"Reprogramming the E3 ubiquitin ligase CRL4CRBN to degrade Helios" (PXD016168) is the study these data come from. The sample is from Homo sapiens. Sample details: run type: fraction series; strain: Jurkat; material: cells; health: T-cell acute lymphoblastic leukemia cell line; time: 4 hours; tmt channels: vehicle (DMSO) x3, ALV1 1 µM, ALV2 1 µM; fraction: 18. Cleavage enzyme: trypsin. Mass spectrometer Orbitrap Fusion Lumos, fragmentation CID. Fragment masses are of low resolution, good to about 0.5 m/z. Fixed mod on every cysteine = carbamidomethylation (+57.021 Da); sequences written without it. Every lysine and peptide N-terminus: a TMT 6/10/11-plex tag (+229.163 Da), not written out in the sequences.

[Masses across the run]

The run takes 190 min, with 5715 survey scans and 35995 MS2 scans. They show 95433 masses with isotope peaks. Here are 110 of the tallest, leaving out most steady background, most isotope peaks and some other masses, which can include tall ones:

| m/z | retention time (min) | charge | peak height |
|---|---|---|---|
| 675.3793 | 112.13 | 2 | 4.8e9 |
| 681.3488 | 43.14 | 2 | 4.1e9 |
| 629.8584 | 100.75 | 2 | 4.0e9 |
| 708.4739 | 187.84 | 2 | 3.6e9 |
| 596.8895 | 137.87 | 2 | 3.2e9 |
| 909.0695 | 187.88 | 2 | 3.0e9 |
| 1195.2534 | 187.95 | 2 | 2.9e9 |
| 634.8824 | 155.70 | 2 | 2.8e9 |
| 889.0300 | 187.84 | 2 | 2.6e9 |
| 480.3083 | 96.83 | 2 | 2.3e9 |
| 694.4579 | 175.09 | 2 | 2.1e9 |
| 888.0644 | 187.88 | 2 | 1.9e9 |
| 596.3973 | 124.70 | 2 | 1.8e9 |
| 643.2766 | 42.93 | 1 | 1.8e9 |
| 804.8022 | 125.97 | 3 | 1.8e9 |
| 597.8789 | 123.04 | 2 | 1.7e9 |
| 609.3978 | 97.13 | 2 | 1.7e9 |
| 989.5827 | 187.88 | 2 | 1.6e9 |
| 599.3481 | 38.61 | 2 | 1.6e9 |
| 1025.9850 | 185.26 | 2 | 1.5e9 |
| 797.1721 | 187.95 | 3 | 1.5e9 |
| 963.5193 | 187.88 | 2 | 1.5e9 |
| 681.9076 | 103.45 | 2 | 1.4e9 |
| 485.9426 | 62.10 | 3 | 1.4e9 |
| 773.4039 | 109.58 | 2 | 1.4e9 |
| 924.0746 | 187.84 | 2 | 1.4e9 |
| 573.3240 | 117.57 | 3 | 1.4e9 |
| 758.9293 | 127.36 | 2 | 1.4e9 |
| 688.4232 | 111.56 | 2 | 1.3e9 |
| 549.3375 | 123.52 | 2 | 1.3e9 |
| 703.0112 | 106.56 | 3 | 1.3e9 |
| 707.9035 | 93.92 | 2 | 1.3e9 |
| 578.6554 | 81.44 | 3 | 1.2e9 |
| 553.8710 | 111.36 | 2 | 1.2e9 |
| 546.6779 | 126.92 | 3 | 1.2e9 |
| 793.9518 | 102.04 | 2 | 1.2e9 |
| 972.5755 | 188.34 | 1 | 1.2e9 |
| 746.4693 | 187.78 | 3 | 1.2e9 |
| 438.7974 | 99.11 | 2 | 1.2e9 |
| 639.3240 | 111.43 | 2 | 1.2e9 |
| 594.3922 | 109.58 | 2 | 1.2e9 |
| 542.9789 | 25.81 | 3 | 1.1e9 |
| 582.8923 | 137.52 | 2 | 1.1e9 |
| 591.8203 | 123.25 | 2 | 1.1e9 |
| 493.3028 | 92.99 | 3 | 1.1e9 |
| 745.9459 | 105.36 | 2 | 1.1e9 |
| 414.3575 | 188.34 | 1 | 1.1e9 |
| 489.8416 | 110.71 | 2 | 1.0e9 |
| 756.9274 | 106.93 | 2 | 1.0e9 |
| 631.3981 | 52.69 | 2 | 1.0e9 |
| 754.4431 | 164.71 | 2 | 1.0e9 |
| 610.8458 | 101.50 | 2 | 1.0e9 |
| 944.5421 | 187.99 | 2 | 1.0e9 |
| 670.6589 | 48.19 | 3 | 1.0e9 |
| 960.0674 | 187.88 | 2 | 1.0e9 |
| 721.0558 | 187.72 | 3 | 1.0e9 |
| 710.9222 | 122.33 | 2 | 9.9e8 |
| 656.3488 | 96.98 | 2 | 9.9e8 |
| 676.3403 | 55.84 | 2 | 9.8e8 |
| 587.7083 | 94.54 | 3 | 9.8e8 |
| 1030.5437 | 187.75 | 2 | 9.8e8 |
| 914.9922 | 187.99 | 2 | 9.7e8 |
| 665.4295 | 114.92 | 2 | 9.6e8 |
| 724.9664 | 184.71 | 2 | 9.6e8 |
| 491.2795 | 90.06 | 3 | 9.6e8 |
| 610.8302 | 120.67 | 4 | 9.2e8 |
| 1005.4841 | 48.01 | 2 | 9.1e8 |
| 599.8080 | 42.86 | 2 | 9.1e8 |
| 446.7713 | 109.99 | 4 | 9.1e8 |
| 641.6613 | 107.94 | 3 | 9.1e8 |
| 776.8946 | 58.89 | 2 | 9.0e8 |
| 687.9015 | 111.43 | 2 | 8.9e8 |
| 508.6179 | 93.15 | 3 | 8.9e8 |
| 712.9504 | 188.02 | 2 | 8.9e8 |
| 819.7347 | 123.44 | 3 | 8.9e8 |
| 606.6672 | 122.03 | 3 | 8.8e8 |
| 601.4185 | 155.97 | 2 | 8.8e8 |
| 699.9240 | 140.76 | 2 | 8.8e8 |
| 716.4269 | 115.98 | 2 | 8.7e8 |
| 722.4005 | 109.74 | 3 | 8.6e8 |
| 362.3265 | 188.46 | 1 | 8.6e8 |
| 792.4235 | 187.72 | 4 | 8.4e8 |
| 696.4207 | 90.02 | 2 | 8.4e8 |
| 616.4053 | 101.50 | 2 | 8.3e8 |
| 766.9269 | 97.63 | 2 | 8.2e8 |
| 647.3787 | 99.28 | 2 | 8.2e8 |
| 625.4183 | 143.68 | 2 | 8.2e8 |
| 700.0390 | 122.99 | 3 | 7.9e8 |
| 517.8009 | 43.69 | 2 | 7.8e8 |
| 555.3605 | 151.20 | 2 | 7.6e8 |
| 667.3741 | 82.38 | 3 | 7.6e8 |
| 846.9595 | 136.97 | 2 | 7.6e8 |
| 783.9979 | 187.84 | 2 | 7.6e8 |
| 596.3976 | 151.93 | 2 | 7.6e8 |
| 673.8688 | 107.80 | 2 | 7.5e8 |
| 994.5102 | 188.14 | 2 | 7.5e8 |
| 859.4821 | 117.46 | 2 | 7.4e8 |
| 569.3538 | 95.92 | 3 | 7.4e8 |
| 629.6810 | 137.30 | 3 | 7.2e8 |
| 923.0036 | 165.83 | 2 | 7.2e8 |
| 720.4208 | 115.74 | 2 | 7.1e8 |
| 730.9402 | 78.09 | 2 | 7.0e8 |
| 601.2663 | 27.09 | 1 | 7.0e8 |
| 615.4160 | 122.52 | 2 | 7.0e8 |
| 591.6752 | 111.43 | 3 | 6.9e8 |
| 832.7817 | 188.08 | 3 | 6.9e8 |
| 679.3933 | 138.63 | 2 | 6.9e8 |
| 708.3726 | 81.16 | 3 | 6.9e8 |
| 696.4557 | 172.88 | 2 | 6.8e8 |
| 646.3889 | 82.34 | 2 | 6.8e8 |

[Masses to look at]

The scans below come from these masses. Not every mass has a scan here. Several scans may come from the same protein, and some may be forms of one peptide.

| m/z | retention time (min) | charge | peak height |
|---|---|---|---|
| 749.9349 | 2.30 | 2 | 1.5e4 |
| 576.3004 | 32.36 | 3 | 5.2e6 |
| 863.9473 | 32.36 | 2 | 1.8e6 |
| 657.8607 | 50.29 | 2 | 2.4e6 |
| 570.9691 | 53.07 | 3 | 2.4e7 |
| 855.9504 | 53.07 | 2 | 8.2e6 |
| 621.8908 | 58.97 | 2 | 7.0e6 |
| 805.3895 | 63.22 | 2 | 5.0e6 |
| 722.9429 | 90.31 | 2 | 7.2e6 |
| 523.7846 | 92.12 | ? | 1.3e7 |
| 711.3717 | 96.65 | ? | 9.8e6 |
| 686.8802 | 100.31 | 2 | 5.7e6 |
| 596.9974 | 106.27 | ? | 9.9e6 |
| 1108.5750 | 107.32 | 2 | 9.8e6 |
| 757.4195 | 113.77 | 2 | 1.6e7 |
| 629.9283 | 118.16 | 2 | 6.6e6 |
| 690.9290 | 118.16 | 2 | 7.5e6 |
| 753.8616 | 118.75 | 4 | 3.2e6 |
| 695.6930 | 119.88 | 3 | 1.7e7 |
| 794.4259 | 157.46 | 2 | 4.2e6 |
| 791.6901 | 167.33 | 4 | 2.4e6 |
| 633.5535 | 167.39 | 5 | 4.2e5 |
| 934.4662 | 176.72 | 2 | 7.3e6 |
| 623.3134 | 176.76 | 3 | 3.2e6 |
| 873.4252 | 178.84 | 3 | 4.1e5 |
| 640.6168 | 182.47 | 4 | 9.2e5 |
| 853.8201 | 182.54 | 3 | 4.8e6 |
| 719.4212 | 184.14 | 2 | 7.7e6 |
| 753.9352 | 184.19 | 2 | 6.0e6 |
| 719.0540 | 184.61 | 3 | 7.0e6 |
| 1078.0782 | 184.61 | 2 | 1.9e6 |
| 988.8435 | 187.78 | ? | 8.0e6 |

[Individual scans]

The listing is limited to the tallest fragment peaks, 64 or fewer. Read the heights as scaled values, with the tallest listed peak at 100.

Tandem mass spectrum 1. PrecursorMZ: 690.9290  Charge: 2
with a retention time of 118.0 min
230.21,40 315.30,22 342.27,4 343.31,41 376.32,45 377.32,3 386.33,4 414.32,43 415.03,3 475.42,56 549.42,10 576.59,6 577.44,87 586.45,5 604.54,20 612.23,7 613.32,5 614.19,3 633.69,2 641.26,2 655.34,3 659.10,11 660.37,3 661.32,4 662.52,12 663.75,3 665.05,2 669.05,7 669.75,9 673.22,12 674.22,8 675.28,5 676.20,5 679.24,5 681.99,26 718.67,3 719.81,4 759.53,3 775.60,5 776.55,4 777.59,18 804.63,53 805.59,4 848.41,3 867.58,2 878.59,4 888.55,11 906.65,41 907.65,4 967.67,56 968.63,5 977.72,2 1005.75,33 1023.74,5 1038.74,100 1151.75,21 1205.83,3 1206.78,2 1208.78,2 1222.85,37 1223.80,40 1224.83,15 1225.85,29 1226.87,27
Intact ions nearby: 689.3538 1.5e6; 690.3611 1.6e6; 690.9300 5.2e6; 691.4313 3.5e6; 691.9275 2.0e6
Likeliest peptide: IAYLSEVK [99%]
Protein: Zinc finger protein 76 (ZNF76, P36508)
Ion assignments: a(1)+ (315.30); b(1)+ (343.31); y(1)+ (376.32); y(1)+ iso1 (377.32); a(2)+ (386.33); b(2)+ (414.32); y(2)+ (475.42); a(3)+ (549.42); b(3)+ (577.44); y(3)-H2O+ (586.45); y(3)+ (604.54); a(4)+ (662.52); p-H2O++ (681.99); b(5)-H2O+ (759.53); b(5)+ (777.59); y(5)+ (804.63); y(5)+ iso1 (805.59); a(6)+ (878.59); b(6)-H2O+ (888.55); b(6)+ (906.65); b(6)+ iso1 (907.65); y(6)+ (967.67); y(6)+ iso1 (968.63); a(7)+ (977.72); b(7)+ (1005.75); y(7)+ (1038.74)

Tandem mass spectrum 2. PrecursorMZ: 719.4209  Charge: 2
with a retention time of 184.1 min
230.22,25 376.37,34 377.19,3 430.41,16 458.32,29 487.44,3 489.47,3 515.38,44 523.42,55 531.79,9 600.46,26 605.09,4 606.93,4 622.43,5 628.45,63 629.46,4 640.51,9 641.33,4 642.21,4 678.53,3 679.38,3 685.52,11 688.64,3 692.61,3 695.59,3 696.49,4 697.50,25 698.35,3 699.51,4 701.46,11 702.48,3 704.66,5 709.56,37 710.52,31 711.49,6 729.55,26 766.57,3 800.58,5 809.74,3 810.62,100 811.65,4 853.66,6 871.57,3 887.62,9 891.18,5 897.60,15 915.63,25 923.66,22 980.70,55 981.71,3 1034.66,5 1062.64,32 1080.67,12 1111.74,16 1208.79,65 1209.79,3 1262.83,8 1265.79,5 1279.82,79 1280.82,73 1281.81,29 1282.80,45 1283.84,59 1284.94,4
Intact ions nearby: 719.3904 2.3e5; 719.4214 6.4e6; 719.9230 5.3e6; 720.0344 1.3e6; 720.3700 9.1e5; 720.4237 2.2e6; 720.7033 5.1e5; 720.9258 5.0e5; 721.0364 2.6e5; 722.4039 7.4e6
Likeliest peptide: PMGITWFK [99%]
Protein: Methenyltetrahydrofolate synthase domain-containing protein (MTHFSD, Q2M296)
Ion assignments: y(1)+ (376.37); y(1)+ iso1 (377.19); a(2)+ (430.41); b(2)+ (458.32); a(3)+ (487.44); b(3)+ (515.38); y(2)+ (523.42); a(4)+ (600.46); b(4)+ (628.45); b(4)+ iso1 (629.46); a(5)+ (701.46); y(3)+ (709.56); b(5)+ (729.55); y(4)+ (810.62); y(4)+ iso1 (811.65); a(6)+ (887.62); b(6)-H2O+ (897.60); b(6)+ (915.63); y(5)+ (923.66); y(6)+ (980.70); y(6)+ iso1 (981.71); a(7)+ (1034.66); b(7)+ (1062.64); y(7)+ (1111.74)

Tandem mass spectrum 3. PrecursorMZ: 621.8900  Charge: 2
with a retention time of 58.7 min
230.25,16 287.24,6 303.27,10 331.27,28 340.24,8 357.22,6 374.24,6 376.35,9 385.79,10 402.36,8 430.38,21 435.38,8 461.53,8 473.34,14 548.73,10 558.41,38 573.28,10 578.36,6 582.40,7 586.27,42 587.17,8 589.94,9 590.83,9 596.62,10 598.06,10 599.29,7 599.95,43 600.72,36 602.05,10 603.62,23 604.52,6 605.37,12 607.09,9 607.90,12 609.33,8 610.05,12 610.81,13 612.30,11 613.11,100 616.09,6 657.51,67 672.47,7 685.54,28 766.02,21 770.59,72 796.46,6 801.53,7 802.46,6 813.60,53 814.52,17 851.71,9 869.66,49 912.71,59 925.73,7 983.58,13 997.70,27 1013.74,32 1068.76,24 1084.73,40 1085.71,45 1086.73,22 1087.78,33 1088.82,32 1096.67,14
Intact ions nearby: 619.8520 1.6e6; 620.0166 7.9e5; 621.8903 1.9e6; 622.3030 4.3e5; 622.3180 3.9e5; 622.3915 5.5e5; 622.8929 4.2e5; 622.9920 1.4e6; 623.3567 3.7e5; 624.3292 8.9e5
Likeliest peptide: TVQVIVQAR [99%]
Protein: Autophagy-related protein 13 (ATG13, O75143)
Ion assignments: a(1)+ (303.27); b(1)+ (331.27); y(3)-NH3+ (357.22); y(3)+ (374.24); a(2)+ (402.36); b(2)+ (430.38); y(4)+ (473.34); b(3)+ (558.41); y(5)+ (586.27); y(5)+ iso1 (587.17); p-H2O++ (613.11); b(4)+ (657.51); y(6)+ (685.54); b(5)+ (770.59); y(7)-NH3+ (796.46); y(7)+ (813.60); y(7)+ iso1 (814.52); b(6)-H2O+ (851.71); b(6)+ (869.66); y(8)+ (912.71); b(7)+ (997.70); b(8)+ (1068.76)

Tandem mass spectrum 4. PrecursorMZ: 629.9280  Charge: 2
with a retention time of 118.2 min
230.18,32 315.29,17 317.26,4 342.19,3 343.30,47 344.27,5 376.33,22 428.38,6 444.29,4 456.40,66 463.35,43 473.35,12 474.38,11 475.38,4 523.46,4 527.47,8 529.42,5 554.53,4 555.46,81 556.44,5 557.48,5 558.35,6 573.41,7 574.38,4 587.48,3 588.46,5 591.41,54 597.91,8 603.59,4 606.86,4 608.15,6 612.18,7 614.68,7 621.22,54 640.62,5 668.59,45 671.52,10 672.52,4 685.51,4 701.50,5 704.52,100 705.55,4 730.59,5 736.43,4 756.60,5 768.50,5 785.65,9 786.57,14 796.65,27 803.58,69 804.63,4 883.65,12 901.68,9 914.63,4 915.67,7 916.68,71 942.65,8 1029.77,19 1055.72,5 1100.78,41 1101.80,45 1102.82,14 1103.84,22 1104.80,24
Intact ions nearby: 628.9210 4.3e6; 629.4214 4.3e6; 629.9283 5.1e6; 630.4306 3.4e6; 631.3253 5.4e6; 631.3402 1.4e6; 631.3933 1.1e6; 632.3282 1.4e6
Likeliest peptide: LLVLQSK [50%] / ILVLQSK [50%]
The I/L forms fit the peaks equally well.
Protein: Methenyltetrahydrofolate synthase domain-containing protein (MTHFSD, Q2M296) (or a close relative)
Ion assignments (best match): a(1)+ (315.29); b(1)+ (343.30); y(1)+ (376.33); a(2)+ (428.38); b(2)+ (456.40); y(2)+ (463.35); a(3)+ (527.47); b(3)+ (555.46); b(3)+ iso1 (556.44); y(3)-H2O+ (573.41); y(3)+ (591.41); p-H2O++ (621.22); a(4)+ (640.62); b(4)+ (668.59); y(4)+ (704.52); y(4)+ iso1 (705.55); y(5)-H2O+ (785.65); y(5)-NH3+ (786.57); b(5)+ (796.65); y(5)+ (803.58); y(5)+ iso1 (804.63); b(6)+ (883.65); y(6)+ (916.68)

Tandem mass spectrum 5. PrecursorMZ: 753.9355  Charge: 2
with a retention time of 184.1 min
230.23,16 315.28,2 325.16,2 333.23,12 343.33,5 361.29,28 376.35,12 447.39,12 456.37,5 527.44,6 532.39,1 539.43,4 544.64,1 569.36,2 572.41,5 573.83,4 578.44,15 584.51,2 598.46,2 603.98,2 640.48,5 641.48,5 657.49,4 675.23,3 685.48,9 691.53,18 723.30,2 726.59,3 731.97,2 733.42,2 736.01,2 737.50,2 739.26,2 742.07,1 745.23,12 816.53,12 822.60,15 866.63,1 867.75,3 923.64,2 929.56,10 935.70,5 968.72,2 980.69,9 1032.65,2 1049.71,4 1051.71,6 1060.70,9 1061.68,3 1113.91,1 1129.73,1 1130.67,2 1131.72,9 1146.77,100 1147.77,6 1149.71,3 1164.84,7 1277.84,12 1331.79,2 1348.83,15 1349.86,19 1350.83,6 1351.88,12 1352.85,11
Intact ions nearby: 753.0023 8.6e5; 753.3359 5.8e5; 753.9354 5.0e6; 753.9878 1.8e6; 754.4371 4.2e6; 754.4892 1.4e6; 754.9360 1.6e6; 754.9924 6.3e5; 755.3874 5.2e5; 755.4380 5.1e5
Likeliest peptide: MPNLMLMAK [99%]
Protein: Phosphatidylinositol 4,5-bisphosphate 3-kinase catalytic subunit alpha isoform (PIK3CA, P42336)
Ion assignments: a(1)+ (333.23); b(1)+ (361.29); y(1)+ (376.35); y(2)+ (447.39); b(3)+ (572.41); y(8)++ (573.83); y(3)+ (578.44); a(4)+ (657.49); b(4)+ (685.48); y(4)+ (691.53); p-H2O++ (745.23); b(5)+ (816.53); y(5)+ (822.60); b(6)+ (929.56); y(6)+ (935.70); y(7)+ (1049.71); b(7)+ (1060.70); b(7)+ iso1 (1061.68); y(8)-NH3+ (1129.73); b(8)+ (1131.72); y(8)+ (1146.77); y(8)+ iso1 (1147.77)

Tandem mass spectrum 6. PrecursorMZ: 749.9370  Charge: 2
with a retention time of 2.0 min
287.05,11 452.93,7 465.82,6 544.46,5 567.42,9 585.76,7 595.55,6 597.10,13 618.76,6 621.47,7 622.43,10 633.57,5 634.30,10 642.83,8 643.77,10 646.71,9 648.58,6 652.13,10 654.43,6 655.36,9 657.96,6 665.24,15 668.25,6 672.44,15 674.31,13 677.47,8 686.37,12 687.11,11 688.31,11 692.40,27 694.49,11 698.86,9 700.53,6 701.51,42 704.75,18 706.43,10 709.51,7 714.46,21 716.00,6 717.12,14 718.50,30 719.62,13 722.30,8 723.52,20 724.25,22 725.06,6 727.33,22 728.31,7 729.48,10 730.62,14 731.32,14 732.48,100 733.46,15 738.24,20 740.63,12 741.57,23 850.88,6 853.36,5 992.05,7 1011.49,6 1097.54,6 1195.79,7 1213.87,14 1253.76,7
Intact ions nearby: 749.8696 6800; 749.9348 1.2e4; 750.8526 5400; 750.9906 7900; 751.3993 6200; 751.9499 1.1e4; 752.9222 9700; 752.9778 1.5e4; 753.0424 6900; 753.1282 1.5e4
Likeliest peptide: not identified

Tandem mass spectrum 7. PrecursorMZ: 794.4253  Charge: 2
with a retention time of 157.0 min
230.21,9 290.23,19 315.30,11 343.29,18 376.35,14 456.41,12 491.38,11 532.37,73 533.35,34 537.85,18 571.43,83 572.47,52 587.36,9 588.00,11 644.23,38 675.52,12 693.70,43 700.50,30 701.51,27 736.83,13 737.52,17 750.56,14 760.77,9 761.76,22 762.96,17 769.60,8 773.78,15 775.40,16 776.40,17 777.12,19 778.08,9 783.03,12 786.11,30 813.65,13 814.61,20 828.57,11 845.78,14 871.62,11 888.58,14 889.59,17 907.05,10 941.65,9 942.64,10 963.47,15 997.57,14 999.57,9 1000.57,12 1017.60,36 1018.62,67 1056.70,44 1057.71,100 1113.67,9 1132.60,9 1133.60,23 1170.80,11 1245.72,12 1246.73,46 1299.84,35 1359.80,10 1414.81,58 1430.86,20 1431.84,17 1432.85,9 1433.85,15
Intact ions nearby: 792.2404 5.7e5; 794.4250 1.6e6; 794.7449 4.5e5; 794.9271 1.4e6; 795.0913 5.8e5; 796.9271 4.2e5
Likeliest peptide: ILDEIGADIEDR [99%]
Protein: Pyrroline-5-carboxylate reductase 1, mitochondrial (PYCR1, P32322)
Ion assignments: y(2)+ (290.23); a(1)+ (315.30); b(1)+ (343.29); b(2)+ (456.41); y(4)+ (532.37); y(4)+ iso1 (533.35); b(3)+ (571.43); b(4)+ (700.50); y(7)+ (775.40); b(5)+ (813.65); y(8)+ (888.58); b(7)+ (941.65); y(9)-H2O+ (999.57); y(9)-NH3+ (1000.57); y(9)+ (1017.60); b(8)+ (1056.70); y(10)+ (1132.60); y(11)+ (1245.72)

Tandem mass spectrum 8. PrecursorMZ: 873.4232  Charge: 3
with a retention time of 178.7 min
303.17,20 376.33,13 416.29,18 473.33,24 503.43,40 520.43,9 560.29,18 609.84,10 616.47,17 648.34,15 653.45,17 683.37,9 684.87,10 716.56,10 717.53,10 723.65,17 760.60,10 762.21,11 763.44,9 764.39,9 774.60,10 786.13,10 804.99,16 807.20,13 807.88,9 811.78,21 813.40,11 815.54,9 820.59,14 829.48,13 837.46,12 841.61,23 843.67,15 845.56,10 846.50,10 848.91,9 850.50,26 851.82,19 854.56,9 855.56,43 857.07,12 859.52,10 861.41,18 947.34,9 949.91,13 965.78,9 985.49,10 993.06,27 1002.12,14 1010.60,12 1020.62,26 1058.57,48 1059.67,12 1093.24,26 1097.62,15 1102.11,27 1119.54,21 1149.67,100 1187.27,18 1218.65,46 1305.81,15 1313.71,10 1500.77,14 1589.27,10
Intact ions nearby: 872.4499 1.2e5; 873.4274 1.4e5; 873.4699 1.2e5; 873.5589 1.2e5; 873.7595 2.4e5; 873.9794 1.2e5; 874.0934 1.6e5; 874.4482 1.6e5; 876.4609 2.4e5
Likeliest peptide: TSETEGWVVSSESCSFLSIGAR [99%]
Protein: Amidophosphoribosyltransferase (PPAT, Q06203)
Ion assignments: y(3)+ (303.17); y(4)+ (416.29); y(5)+ (503.43); y(6)+ (616.47); b(4)+ (648.34); y(7)+ (763.44); b(13)++ (804.99); y(8)+ (850.50); b(16)-H2O++ (993.06); b(16)++ (1002.12); y(9)+ (1010.60); b(7)+ (1020.62); b(17)++ (1058.57); b(18)-H2O++ (1093.24); y(10)+ (1097.62); b(18)++ (1102.11); b(8)+ (1119.54); b(19)-H2O++ (1149.67); b(20)++ (1187.27); b(9)+ (1218.65); b(10)+ (1305.81); y(12)+ (1313.71)

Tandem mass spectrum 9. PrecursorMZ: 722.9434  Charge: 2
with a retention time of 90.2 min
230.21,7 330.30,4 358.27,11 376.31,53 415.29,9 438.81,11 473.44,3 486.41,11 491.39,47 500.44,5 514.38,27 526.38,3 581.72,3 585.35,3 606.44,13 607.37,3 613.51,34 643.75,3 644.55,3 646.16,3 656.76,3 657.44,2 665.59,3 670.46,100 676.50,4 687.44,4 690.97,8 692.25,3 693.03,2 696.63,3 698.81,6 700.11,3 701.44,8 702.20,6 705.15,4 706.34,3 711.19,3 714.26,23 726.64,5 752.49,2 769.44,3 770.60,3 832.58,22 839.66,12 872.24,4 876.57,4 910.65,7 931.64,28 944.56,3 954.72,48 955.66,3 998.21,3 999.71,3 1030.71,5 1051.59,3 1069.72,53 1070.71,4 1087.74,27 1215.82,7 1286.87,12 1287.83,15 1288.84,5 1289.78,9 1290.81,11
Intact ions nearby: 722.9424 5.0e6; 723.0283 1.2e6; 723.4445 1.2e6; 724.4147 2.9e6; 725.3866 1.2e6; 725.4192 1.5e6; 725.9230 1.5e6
Likeliest peptide: QGVVILDDK [99%]
Protein: DEP domain-containing protein 1B (DEPDC1B, Q8WUY9)
Ion assignments: a(1)+ (330.30); b(1)+ (358.27); y(1)+ (376.31); b(2)+ (415.29); y(2)-H2O+ (473.44); a(3)+ (486.41); y(2)+ (491.39); b(3)+ (514.38); y(3)+ (606.44); y(3)+ iso1 (607.37); b(4)+ (613.51); y(4)-H2O+ (701.44); p-H2O++ (714.26); b(5)+ (726.64); y(5)+ (832.58); b(6)+ (839.66); y(6)+ (931.64); b(7)+ (954.72); b(7)+ iso1 (955.66); y(7)+ (1030.71); b(8)-H2O+ (1051.59); b(8)+ (1069.72); y(8)+ (1087.74)

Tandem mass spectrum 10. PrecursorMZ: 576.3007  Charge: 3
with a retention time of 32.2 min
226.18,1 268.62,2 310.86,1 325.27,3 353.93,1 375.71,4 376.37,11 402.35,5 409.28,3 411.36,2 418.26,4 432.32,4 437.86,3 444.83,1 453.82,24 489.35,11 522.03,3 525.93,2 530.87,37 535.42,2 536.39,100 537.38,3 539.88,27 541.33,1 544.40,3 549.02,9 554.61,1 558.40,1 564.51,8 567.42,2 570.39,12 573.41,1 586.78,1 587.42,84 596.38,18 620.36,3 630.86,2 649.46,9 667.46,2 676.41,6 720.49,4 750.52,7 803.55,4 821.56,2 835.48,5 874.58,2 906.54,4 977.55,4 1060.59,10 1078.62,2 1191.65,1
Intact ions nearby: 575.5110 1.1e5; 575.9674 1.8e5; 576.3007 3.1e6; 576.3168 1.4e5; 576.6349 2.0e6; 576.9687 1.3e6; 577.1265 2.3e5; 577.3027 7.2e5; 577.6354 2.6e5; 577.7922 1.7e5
Likeliest peptide: GEGM[Oxidation]SQAATICK [99%]
Protein: Fumarylacetoacetase (FAH, P16930)
Ion assignments: y(3)++ (325.27); y(4)++ (375.71); y(1)+ (376.37); b(6)-H2O++ (409.28); b(6)++ (418.26); y(6)-H2O++ (437.86); b(7)++ (453.82); b(8)++ (489.35); b(9)-H2O++ (530.87); y(2)+ (536.39); y(2)+ iso1 (537.38); b(9)++ (539.88); p-H2O+++ (570.39); b(10)-H2O++ (587.42); b(10)++ (596.38); b(4)+ (620.36); y(3)+ (649.46); b(11)-H2O++ (667.46); b(11)++ (676.41); y(4)+ (750.52); y(5)-H2O+ (803.55); y(5)+ (821.56); b(6)+ (835.48); b(7)+ (906.54); b(8)+ (977.55); b(9)-H2O+ (1060.59); b(9)+ (1078.62); b(10)+ (1191.65)

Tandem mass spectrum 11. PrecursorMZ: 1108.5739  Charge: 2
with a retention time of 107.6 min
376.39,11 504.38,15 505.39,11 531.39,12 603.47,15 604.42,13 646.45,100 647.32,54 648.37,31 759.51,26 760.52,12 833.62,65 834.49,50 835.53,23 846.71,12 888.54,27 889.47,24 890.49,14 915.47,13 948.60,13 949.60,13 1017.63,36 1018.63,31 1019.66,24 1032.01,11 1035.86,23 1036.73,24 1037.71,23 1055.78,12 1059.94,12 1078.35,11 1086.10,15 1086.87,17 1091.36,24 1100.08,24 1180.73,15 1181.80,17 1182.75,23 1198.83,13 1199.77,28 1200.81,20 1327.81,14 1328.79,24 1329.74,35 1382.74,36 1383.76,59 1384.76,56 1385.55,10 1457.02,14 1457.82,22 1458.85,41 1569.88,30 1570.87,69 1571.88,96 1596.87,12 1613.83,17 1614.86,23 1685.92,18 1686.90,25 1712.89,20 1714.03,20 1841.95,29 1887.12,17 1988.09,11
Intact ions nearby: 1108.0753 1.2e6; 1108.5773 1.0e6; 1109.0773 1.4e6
Likeliest peptide: TSLDIEEYSDTEVQK picked at isotope +1 [90%]
Protein: Thiopurine S-methyltransferase (TPMT, P51580)
Ion assignments: y(1)+ (376.39); y(2)+ (504.38); b(3)+ (531.39); y(3)+ (603.47); b(4)+ (646.45); b(4)+ iso1 (647.32); b(5)+ (759.51); b(5)+ iso1 (760.52); y(5)+ (833.62); b(6)+ (888.54); y(6)+ (948.60); b(7)+ (1017.63); b(8)+ or y(8)-H2O+ (1180.73); y(8)+ (1198.83); y(9)+ (1327.81); b(10)+ (1382.74); y(11)+ (1569.88)

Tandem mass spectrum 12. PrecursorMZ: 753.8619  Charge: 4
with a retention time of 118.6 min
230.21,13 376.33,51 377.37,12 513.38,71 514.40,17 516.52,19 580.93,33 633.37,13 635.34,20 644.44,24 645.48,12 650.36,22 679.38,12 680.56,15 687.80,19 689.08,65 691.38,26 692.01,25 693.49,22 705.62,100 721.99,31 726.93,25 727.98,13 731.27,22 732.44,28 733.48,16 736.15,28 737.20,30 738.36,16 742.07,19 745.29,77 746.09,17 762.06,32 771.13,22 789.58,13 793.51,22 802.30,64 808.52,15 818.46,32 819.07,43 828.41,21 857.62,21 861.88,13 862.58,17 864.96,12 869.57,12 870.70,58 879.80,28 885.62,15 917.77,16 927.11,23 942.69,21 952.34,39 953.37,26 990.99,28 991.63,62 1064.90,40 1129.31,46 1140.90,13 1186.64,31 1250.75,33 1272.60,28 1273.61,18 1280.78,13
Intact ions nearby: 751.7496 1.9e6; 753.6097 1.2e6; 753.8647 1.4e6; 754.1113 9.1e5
Likeliest peptide: GVCSVGCCYHLLSEEFENQHK picked at isotope +1 [99%]
Protein: Probable methyltransferase-like protein 25 (METTL25, Q8N6Q8)
Ion assignments: y(1)+ (376.33); y(1)+ iso1 (377.37); y(2)+ (513.38); y(2)+ iso1 (514.40); y(6)++ (516.52); y(12)+++ or y(7)++ (580.93); b(4)+ (633.37); y(13)+++ (635.34); y(9)++ (689.08); b(10)++ (705.62); b(5)+ (732.44); b(5)+ iso1 (733.48); y(15)+++ (742.07); y(10)++ (745.29); b(11)++ (762.06); b(6)+ (789.58); y(11)++ (802.30); b(12)++ (818.46); y(12)++ (870.70); y(13)++ (952.34); b(15)++ (990.99); b(16)++ (1064.90); b(17)++ (1129.31); y(16)++ (1140.90); b(9)+ (1272.60); b(9)+ iso1 (1273.61)

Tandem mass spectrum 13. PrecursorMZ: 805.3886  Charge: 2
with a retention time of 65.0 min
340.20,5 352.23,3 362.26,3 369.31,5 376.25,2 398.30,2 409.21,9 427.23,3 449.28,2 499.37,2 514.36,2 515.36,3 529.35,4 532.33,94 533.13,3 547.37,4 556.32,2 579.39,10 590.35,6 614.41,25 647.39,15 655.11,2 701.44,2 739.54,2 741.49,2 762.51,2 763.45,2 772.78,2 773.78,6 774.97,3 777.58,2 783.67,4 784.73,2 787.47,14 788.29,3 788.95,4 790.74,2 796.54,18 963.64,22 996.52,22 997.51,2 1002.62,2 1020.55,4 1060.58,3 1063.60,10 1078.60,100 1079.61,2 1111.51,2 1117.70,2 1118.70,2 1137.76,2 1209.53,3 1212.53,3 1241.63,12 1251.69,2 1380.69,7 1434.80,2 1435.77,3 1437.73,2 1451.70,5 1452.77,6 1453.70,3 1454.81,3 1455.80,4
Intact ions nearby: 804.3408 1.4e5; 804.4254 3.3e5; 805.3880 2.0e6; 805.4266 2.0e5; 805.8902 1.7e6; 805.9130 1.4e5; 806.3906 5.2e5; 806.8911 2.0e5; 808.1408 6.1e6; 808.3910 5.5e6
Likeliest peptide: PATDSFDDYPPR [99%]
Protein: Eukaryotic translation initiation factor 4B (EIF4B, P23588)
Ion assignments: y(3)-NH3+ (352.23); y(3)+ (369.31); b(2)+ (398.30); b(3)+ (499.37); y(4)-H2O+ (514.36); y(4)-NH3+ (515.36); y(4)+ (532.33); y(4)+ iso1 (533.13); y(9)++ (556.32); b(4)+ (614.41); y(5)+ (647.39); b(5)+ (701.44); y(6)+ (762.51); p-H2O++ (796.54); b(7)+ (963.64); y(8)+ (996.52); y(8)+ iso1 (997.51); b(8)-H2O+ (1060.58); b(8)+ (1078.60); b(8)+ iso1 (1079.61); y(9)+ (1111.51); y(10)+ (1212.53); b(9)+ (1241.63); b(11)+ (1435.77)

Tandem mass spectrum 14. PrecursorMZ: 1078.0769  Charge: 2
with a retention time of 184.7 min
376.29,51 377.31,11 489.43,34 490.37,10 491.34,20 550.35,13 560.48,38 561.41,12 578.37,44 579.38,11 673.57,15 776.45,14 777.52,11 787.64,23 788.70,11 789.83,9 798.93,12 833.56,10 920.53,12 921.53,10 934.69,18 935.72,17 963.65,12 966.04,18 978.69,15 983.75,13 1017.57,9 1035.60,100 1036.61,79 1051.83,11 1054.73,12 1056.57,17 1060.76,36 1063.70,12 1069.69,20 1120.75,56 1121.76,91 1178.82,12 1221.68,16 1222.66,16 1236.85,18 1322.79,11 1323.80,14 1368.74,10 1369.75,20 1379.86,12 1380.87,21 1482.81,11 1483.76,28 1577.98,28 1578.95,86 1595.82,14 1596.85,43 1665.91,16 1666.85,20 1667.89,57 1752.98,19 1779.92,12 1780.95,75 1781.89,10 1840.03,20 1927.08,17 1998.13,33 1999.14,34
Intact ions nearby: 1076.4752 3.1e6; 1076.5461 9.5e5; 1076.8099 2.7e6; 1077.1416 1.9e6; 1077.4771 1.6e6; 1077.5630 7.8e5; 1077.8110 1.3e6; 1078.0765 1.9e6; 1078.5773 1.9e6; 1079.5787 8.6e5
Likeliest peptide: SSSSPTGSDWFNLAIK [99%]
Protein: Autophagy-related protein 13 (ATG13, O75143)
Ion assignments: a(2)+ or y(1)+ (376.29); y(2)+ (489.43); y(2)+ iso1 (490.37); b(3)+ (491.34); a(4)+ (550.35); y(3)+ (560.48); y(3)+ iso1 (561.41); b(4)+ (578.37); b(4)+ iso1 (579.38); y(4)+ (673.57); b(6)+ (776.45); y(5)+ (787.64); y(5)+ iso1 (788.70); b(7)+ (833.56); b(8)+ (920.53); y(6)+ (934.69); b(9)-H2O+ (1017.57); b(9)+ (1035.60); b(9)+ iso1 (1036.61); y(7)+ (1120.75); b(10)+ (1221.68); b(10)+ iso1 (1222.66); y(9)+ (1322.79); b(11)+ (1368.74); y(10)+ (1379.86); b(12)+ (1482.81); y(12)+ (1577.98); b(13)+ (1595.82); b(14)+ (1666.85); b(15)+ (1779.92)

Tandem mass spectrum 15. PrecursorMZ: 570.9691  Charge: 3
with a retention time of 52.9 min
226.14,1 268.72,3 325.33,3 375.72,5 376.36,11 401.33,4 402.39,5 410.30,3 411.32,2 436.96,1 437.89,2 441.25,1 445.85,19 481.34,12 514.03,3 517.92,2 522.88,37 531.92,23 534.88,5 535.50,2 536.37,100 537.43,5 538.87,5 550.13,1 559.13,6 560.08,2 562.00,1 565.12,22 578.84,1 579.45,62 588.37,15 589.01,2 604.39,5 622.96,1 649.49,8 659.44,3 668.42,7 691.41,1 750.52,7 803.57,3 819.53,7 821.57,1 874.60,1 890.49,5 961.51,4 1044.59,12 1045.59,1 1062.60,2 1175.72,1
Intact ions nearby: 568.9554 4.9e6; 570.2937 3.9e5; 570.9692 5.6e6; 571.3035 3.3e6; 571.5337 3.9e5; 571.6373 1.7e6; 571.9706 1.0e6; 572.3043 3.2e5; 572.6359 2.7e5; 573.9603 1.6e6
Compared with scan 10, the neutral mass is about 15.99 Da lighter. Recurring here: scan 10's y(1)+, y(2)+, y(3)+, y(3)++, y(4)+, y(4)++ and y(5)+. Moved by the same mass, divided by the ion's charge: that scan's b(4)+ to 604.39, b(6)+ to 819.53, b(6)++ to 410.30, b(7)+ to 890.49, b(7)++ to 445.85.
Likeliest peptide: GEGMSQAATICK [99%]
Protein: Fumarylacetoacetase (FAH, P16930)
Ion assignments: y(2)++ (268.72); y(3)++ (325.33); y(4)++ (375.72); y(1)+ (376.36); b(6)-H2O++ (401.33); b(6)++ (410.30); y(6)-H2O++ (437.89); b(7)++ (445.85); b(8)++ (481.34); b(9)-H2O++ (522.88); b(9)++ (531.92); y(2)+ (536.37); y(2)+ iso1 (537.43); p-H2O+++ (565.12); b(10)-H2O++ (579.45); b(10)++ (588.37); b(4)+ (604.39); y(3)+ (649.49); b(11)-H2O++ (659.44); b(11)++ (668.42); b(5)+ (691.41); y(4)+ (750.52); y(5)-H2O+ (803.57); b(6)+ (819.53); y(5)+ (821.57); b(7)+ (890.49); b(8)+ (961.51); b(9)-H2O+ (1044.59); b(9)+ (1062.60); b(10)+ (1175.72)

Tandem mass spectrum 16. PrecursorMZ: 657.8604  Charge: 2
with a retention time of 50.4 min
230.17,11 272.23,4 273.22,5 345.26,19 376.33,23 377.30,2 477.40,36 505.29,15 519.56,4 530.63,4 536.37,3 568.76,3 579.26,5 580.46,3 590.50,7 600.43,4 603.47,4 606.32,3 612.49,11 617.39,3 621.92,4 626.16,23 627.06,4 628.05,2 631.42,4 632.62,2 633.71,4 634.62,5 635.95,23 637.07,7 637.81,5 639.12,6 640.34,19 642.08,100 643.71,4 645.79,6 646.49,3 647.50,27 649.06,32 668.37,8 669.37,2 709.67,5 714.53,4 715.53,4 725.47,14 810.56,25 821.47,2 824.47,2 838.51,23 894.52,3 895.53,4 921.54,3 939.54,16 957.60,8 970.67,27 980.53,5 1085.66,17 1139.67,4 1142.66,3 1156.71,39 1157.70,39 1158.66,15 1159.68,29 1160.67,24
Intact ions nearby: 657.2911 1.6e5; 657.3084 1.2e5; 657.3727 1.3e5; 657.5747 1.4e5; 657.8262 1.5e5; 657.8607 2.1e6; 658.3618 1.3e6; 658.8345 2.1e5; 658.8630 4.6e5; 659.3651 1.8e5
Likeliest peptide: DCYGITK [99%]
Protein: Probable methyltransferase-like protein 25 (METTL25, Q8N6Q8)
Ion assignments: b(1)+ (345.26); y(1)+ (376.33); y(1)+ iso1 (377.30); y(2)+ (477.40); b(2)+ (505.29); y(3)+ (590.50); a(3)+ (640.34); y(4)+ (647.50); p-H2O++ (649.06); b(3)+ (668.37); b(3)+ iso1 (669.37); b(4)+ (725.47); y(5)+ (810.56); b(5)+ (838.51); b(6)-H2O+ (921.54); b(6)+ (939.54); y(6)+ (970.67)

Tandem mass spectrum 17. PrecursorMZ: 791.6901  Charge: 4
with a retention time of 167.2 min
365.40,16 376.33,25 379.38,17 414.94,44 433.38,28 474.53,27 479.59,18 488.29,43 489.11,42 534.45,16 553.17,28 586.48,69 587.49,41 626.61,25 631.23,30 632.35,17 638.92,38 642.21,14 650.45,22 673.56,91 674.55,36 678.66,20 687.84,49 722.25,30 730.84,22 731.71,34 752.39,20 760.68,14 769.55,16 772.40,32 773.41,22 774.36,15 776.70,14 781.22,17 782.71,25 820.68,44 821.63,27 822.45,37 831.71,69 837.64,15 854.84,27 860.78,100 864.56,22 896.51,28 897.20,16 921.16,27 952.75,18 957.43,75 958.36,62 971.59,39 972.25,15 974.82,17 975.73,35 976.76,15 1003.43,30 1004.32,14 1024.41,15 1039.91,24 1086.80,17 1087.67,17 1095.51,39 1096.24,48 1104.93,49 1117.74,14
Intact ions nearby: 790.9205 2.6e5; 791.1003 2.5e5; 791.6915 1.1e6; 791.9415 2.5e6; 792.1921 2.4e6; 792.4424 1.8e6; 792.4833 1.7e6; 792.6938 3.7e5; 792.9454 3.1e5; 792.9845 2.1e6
Likeliest peptide: KGIAFPTSISVNNCVCHFSPLK [99%]
Protein: Proliferation-associated protein 2G4 (PA2G4, Q9UQ80)
Ion assignments: y(1)+ (376.33); b(3)++ (379.38); b(4)++ (414.94); y(6)++ or b(5)-H2O++ (479.59); b(5)++ (488.29); y(3)+ (586.48); b(8)++ (631.23); y(4)+ (673.56); y(4)+ iso1 (674.55); b(9)++ (687.84); y(5)+ (820.68); y(5)+ iso1 (821.63); b(12)++ (837.64); y(14)++ (952.75); y(6)+ (957.43); b(14)++ (974.82); b(5)+ (975.73); b(5)+ iso1 (976.76); b(15)++ (1024.41); y(7)+ (1117.74)

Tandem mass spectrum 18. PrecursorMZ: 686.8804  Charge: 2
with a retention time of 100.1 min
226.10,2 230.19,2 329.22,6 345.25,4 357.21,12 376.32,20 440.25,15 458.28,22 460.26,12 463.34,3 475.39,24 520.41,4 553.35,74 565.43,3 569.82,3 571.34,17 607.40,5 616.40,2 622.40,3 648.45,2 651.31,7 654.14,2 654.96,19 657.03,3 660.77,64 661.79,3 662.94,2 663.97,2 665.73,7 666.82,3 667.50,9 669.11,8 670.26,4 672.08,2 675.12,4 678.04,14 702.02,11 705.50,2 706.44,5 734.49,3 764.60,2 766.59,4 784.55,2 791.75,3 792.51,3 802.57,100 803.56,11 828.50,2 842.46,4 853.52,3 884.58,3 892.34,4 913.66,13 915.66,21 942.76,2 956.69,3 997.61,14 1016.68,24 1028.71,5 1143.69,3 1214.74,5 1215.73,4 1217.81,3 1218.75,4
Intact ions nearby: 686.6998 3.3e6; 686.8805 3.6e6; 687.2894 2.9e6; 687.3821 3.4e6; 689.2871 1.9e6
Likeliest peptide: DDFVFGSK [90%]
Protein: GPI ethanolamine phosphate transferase 2, catalytic subunit (PIGG, Q5H8A4)
Ion assignments: b(1)+ (345.25); y(1)+ (376.32); b(2)+ (460.26); y(2)+ (463.34); y(3)+ (520.41); b(3)+ (607.40); y(4)+ (667.50); p-H2O++ (678.04); b(4)+ (706.44); y(5)+ (766.59); b(5)+ (853.52); y(6)+ (913.66); b(7)+ (997.61); y(7)+ (1028.71)

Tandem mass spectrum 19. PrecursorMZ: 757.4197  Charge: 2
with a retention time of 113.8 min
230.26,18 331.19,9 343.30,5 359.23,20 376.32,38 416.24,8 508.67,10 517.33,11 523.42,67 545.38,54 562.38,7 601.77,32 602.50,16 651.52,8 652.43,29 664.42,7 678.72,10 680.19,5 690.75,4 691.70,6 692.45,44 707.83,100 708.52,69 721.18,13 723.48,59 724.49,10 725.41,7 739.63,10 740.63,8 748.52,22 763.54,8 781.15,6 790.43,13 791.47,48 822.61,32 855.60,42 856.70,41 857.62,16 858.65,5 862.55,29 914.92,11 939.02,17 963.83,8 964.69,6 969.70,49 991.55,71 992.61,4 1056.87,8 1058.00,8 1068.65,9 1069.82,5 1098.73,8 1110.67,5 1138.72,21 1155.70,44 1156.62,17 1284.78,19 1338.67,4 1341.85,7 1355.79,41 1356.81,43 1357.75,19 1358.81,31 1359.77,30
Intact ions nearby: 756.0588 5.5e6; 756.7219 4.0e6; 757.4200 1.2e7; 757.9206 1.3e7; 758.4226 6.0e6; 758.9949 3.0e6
Likeliest peptide: EGEFVAQ[Deamidated]FK [99%]
Protein: Proliferation-associated protein 2G4 (PA2G4, Q9UQ80)
Ion assignments: a(1)+ (331.19); b(1)+ (359.23); y(1)+ (376.32); b(2)+ (416.24); a(3)+ (517.33); y(2)+ (523.42); b(3)+ (545.38); y(3)+ (652.43); a(4)+ (664.42); b(4)+ (692.45); y(4)+ (723.48); y(4)+ iso1 (724.49); p-H2O++ (748.52); a(5)+ (763.54); b(5)+ (791.47); y(5)+ (822.61); b(6)+ (862.55); y(6)+ (969.70); b(7)+ (991.55); b(7)+ iso1 (992.61); y(7)+ (1098.73); a(8)+ (1110.67); b(8)+ or y(8)-NH3+ (1138.72); y(8)+ (1155.70); y(8)+ iso1 (1156.62)

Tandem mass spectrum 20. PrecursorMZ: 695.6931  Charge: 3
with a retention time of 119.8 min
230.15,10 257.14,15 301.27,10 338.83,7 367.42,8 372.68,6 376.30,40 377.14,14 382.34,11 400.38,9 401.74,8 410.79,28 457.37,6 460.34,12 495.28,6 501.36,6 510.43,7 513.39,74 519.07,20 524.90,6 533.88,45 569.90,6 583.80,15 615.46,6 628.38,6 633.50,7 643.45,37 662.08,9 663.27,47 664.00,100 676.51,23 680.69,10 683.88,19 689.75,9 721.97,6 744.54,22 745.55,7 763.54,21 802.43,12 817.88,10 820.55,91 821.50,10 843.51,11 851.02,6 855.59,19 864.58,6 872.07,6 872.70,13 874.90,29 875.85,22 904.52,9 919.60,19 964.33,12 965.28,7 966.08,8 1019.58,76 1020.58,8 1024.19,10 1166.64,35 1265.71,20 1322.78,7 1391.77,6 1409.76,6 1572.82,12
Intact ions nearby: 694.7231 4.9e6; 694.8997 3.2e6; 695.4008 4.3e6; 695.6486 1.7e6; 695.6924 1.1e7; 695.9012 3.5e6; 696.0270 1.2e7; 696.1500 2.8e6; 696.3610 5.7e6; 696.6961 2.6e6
Likeliest peptide: AVGWTCDFVGSYHK [99%]
Protein: WD repeat-containing protein 75 (WDR75, Q8IWA0)
Ion assignments: b(1)+ (301.27); y(3)++ (338.83); y(1)+ (376.30); y(1)+ iso1 (377.14); b(2)-H2O+ or y(4)++ (382.34); b(2)+ (400.38); y(5)++ (410.79); b(3)+ (457.37); y(6)++ (460.34); b(7)-H2O++ (501.36); b(7)++ (510.43); y(2)+ (513.39); y(7)-H2O++ (524.90); y(7)++ (533.88); b(8)++ (583.80); a(4)+ (615.46); b(9)++ (633.50); b(4)+ (643.45); b(10)++ (662.08); y(3)+ (676.51); p-H2O+++ (689.75); y(10)++ (721.97); b(5)+ (744.54); y(4)+ (763.54); y(5)+ (820.55); y(5)+ iso1 (821.50); y(12)++ (843.51); b(13)++ (855.59); b(6)+ (904.52); y(6)+ (919.60); b(7)+ (1019.58); b(7)+ iso1 (1020.58); b(8)+ (1166.64); b(9)+ (1265.71); b(10)+ (1322.78); b(11)-H2O+ (1391.77); b(11)+ (1409.76); b(12)+ (1572.82)

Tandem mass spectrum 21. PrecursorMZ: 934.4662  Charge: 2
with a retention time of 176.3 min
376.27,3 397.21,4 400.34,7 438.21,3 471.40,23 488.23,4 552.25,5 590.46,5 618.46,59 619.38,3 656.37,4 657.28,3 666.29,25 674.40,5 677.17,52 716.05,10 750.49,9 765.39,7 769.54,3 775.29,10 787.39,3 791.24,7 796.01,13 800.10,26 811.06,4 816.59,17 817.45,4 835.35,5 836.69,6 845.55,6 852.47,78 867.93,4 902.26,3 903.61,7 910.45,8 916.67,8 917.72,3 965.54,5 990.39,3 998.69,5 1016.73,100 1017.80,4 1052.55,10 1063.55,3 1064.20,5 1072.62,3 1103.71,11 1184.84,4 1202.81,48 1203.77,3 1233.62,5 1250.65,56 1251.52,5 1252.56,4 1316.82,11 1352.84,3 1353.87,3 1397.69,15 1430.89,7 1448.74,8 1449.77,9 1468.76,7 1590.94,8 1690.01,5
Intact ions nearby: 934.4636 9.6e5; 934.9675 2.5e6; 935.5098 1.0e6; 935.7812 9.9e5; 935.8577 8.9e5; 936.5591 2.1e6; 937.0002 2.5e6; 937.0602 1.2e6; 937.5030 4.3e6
Likeliest peptide: GIAFPTSISVNNCVC [99%]
Protein: Proliferation-associated protein 2G4 (PA2G4, Q9UQ80)
Ion assignments: b(2)+ (400.34); y(3)+ (438.21); b(3)+ (471.40); y(4)+ (552.25); a(4)+ (590.46); b(4)+ (618.46); b(4)+ iso1 (619.38); y(5)+ (666.29); y(6)+ (765.39); b(6)+ (816.59); b(6)+ iso1 (817.45); y(7)-NH3+ (835.35); y(7)+ (852.47); b(7)+ (903.61); y(8)+ (965.54); b(8)-H2O+ (998.69); b(8)+ (1016.73); b(8)+ iso1 (1017.80); y(9)+ (1052.55); b(9)+ (1103.71); b(10)-H2O+ (1184.84); b(10)+ (1202.81); b(10)+ iso1 (1203.77); y(11)-NH3+ (1233.62); y(11)+ (1250.65); y(11)+ iso1 (1251.52); b(11)+ (1316.82); y(12)+ (1397.69); b(12)+ (1430.89); y(13)+ (1468.76); b(13)+ (1590.94); b(14)+ (1690.01)

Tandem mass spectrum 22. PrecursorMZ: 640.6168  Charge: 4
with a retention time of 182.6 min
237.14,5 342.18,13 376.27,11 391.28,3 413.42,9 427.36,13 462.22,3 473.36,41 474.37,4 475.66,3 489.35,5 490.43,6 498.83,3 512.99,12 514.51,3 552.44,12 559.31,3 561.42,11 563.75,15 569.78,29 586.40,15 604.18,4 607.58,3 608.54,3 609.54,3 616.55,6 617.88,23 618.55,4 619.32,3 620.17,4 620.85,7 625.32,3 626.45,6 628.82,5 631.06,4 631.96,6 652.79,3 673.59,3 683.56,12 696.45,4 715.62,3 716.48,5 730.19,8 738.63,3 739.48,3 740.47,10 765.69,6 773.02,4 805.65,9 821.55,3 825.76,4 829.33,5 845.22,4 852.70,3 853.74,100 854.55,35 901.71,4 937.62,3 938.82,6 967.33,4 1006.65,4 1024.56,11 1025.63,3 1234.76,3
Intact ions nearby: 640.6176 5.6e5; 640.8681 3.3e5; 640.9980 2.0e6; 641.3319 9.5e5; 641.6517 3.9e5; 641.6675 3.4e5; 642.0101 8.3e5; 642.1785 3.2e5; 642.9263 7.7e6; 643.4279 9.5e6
Likeliest peptide: VDAAPGIPPAVESIQDSPLPK [99%]
Protein: Tubulin-specific chaperone C (TBCC, Q15814)
Ion assignments: y(4)++ or b(5)++ (342.18); y(1)+ (376.27); b(7)++ or b(2)-NH3+ (427.36); y(2)+ (473.36); y(2)+ iso1 (474.37); y(8)++ (563.75); y(3)+ or b(4)+ (586.40); b(11)++ (609.54); y(4)+ (683.56); b(6)+ (740.47); y(13)++ (805.65); b(7)+ or y(14)++ (853.74)

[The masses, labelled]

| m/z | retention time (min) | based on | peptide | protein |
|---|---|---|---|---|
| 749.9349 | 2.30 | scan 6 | unknown | - |
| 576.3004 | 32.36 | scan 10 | GEGM[Oxidation]SQAATICK | FAH |
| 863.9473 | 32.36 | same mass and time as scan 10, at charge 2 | GEGM[Oxidation]SQAATICK | FAH |
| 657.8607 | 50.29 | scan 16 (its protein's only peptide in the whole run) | DCYGITK | METTL25 (rests on one peptide) |
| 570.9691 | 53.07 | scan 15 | GEGMSQAATICK | FAH |
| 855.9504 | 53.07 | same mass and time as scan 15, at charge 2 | GEGMSQAATICK | FAH |
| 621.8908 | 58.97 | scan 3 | TVQVIVQAR | ATG13 |
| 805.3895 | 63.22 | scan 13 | PATDSFDDYPPR | EIF4B |
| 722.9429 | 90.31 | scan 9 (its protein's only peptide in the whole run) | QGVVILDDK | DEPDC1B (rests on one peptide) |
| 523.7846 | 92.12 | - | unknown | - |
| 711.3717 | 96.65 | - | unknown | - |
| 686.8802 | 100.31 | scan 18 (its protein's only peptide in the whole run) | DDFVFGSK | PIGG (rests on one peptide) |
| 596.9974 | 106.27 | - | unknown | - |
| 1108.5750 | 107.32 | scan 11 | TSLDIEEYSDTEVQK picked at isotope +1 | TPMT |
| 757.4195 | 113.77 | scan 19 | EGEFVAQ[Deamidated]FK | PA2G4 |
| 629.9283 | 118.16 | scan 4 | LLVLQSK (I or L uncertain) | MTHFSD (or a close relative) |
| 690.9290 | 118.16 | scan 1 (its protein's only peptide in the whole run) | IAYLSEVK | ZNF76 (rests on one peptide) |
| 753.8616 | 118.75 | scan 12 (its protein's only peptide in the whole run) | GVCSVGCCYHLLSEEFENQHK picked at isotope +1 | METTL25 (rests on one peptide) |
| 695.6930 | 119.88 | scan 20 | AVGWTCDFVGSYHK | WDR75 |
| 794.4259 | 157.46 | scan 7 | ILDEIGADIEDR | PYCR1 |
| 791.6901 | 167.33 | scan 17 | KGIAFPTSISVNNCVCHFSPLK | PA2G4 |
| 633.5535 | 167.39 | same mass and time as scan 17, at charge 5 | KGIAFPTSISVNNCVCHFSPLK | PA2G4 |
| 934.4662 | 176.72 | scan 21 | GIAFPTSISVNNCVC | PA2G4 |
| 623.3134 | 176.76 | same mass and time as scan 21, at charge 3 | GIAFPTSISVNNCVC | PA2G4 |
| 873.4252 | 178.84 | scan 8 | TSETEGWVVSSESCSFLSIGAR | PPAT |
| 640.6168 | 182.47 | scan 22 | VDAAPGIPPAVESIQDSPLPK | TBCC |
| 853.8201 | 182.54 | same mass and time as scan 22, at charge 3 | VDAAPGIPPAVESIQDSPLPK | TBCC |
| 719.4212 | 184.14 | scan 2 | PMGITWFK | MTHFSD |
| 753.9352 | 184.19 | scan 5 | MPNLMLMAK | PIK3CA |
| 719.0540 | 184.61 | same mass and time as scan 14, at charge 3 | SSSSPTGSDWFNLAIK | ATG13 |
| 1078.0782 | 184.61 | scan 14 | SSSSPTGSDWFNLAIK | ATG13 |
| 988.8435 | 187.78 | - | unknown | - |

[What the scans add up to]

- Scans 2 and 4: 2 peptides of Methenyltetrahydrofolate synthase domain-containing protein (MTHFSD, Q2M296). These scans cover residues 75-81 and 220-227 of its 383 residues. 1 of the peptides could also come from a close relative.
- Scans 3 and 14: 2 peptides of Autophagy-related protein 13 (ATG13, O75143). These scans cover residues 24-32 and 41-56 of its 517 residues.
- Scans 12 and 16: 2 peptides of Probable methyltransferase-like protein 25 (METTL25, Q8N6Q8). These scans cover residues 406-426 and 486-492 of its 603 residues.
- Scans 17, 19 and 21: 3 peptides of Proliferation-associated protein 2G4 (PA2G4, Q9UQ80). These scans cover residues 72-93 and 312-320 of its 394 residues.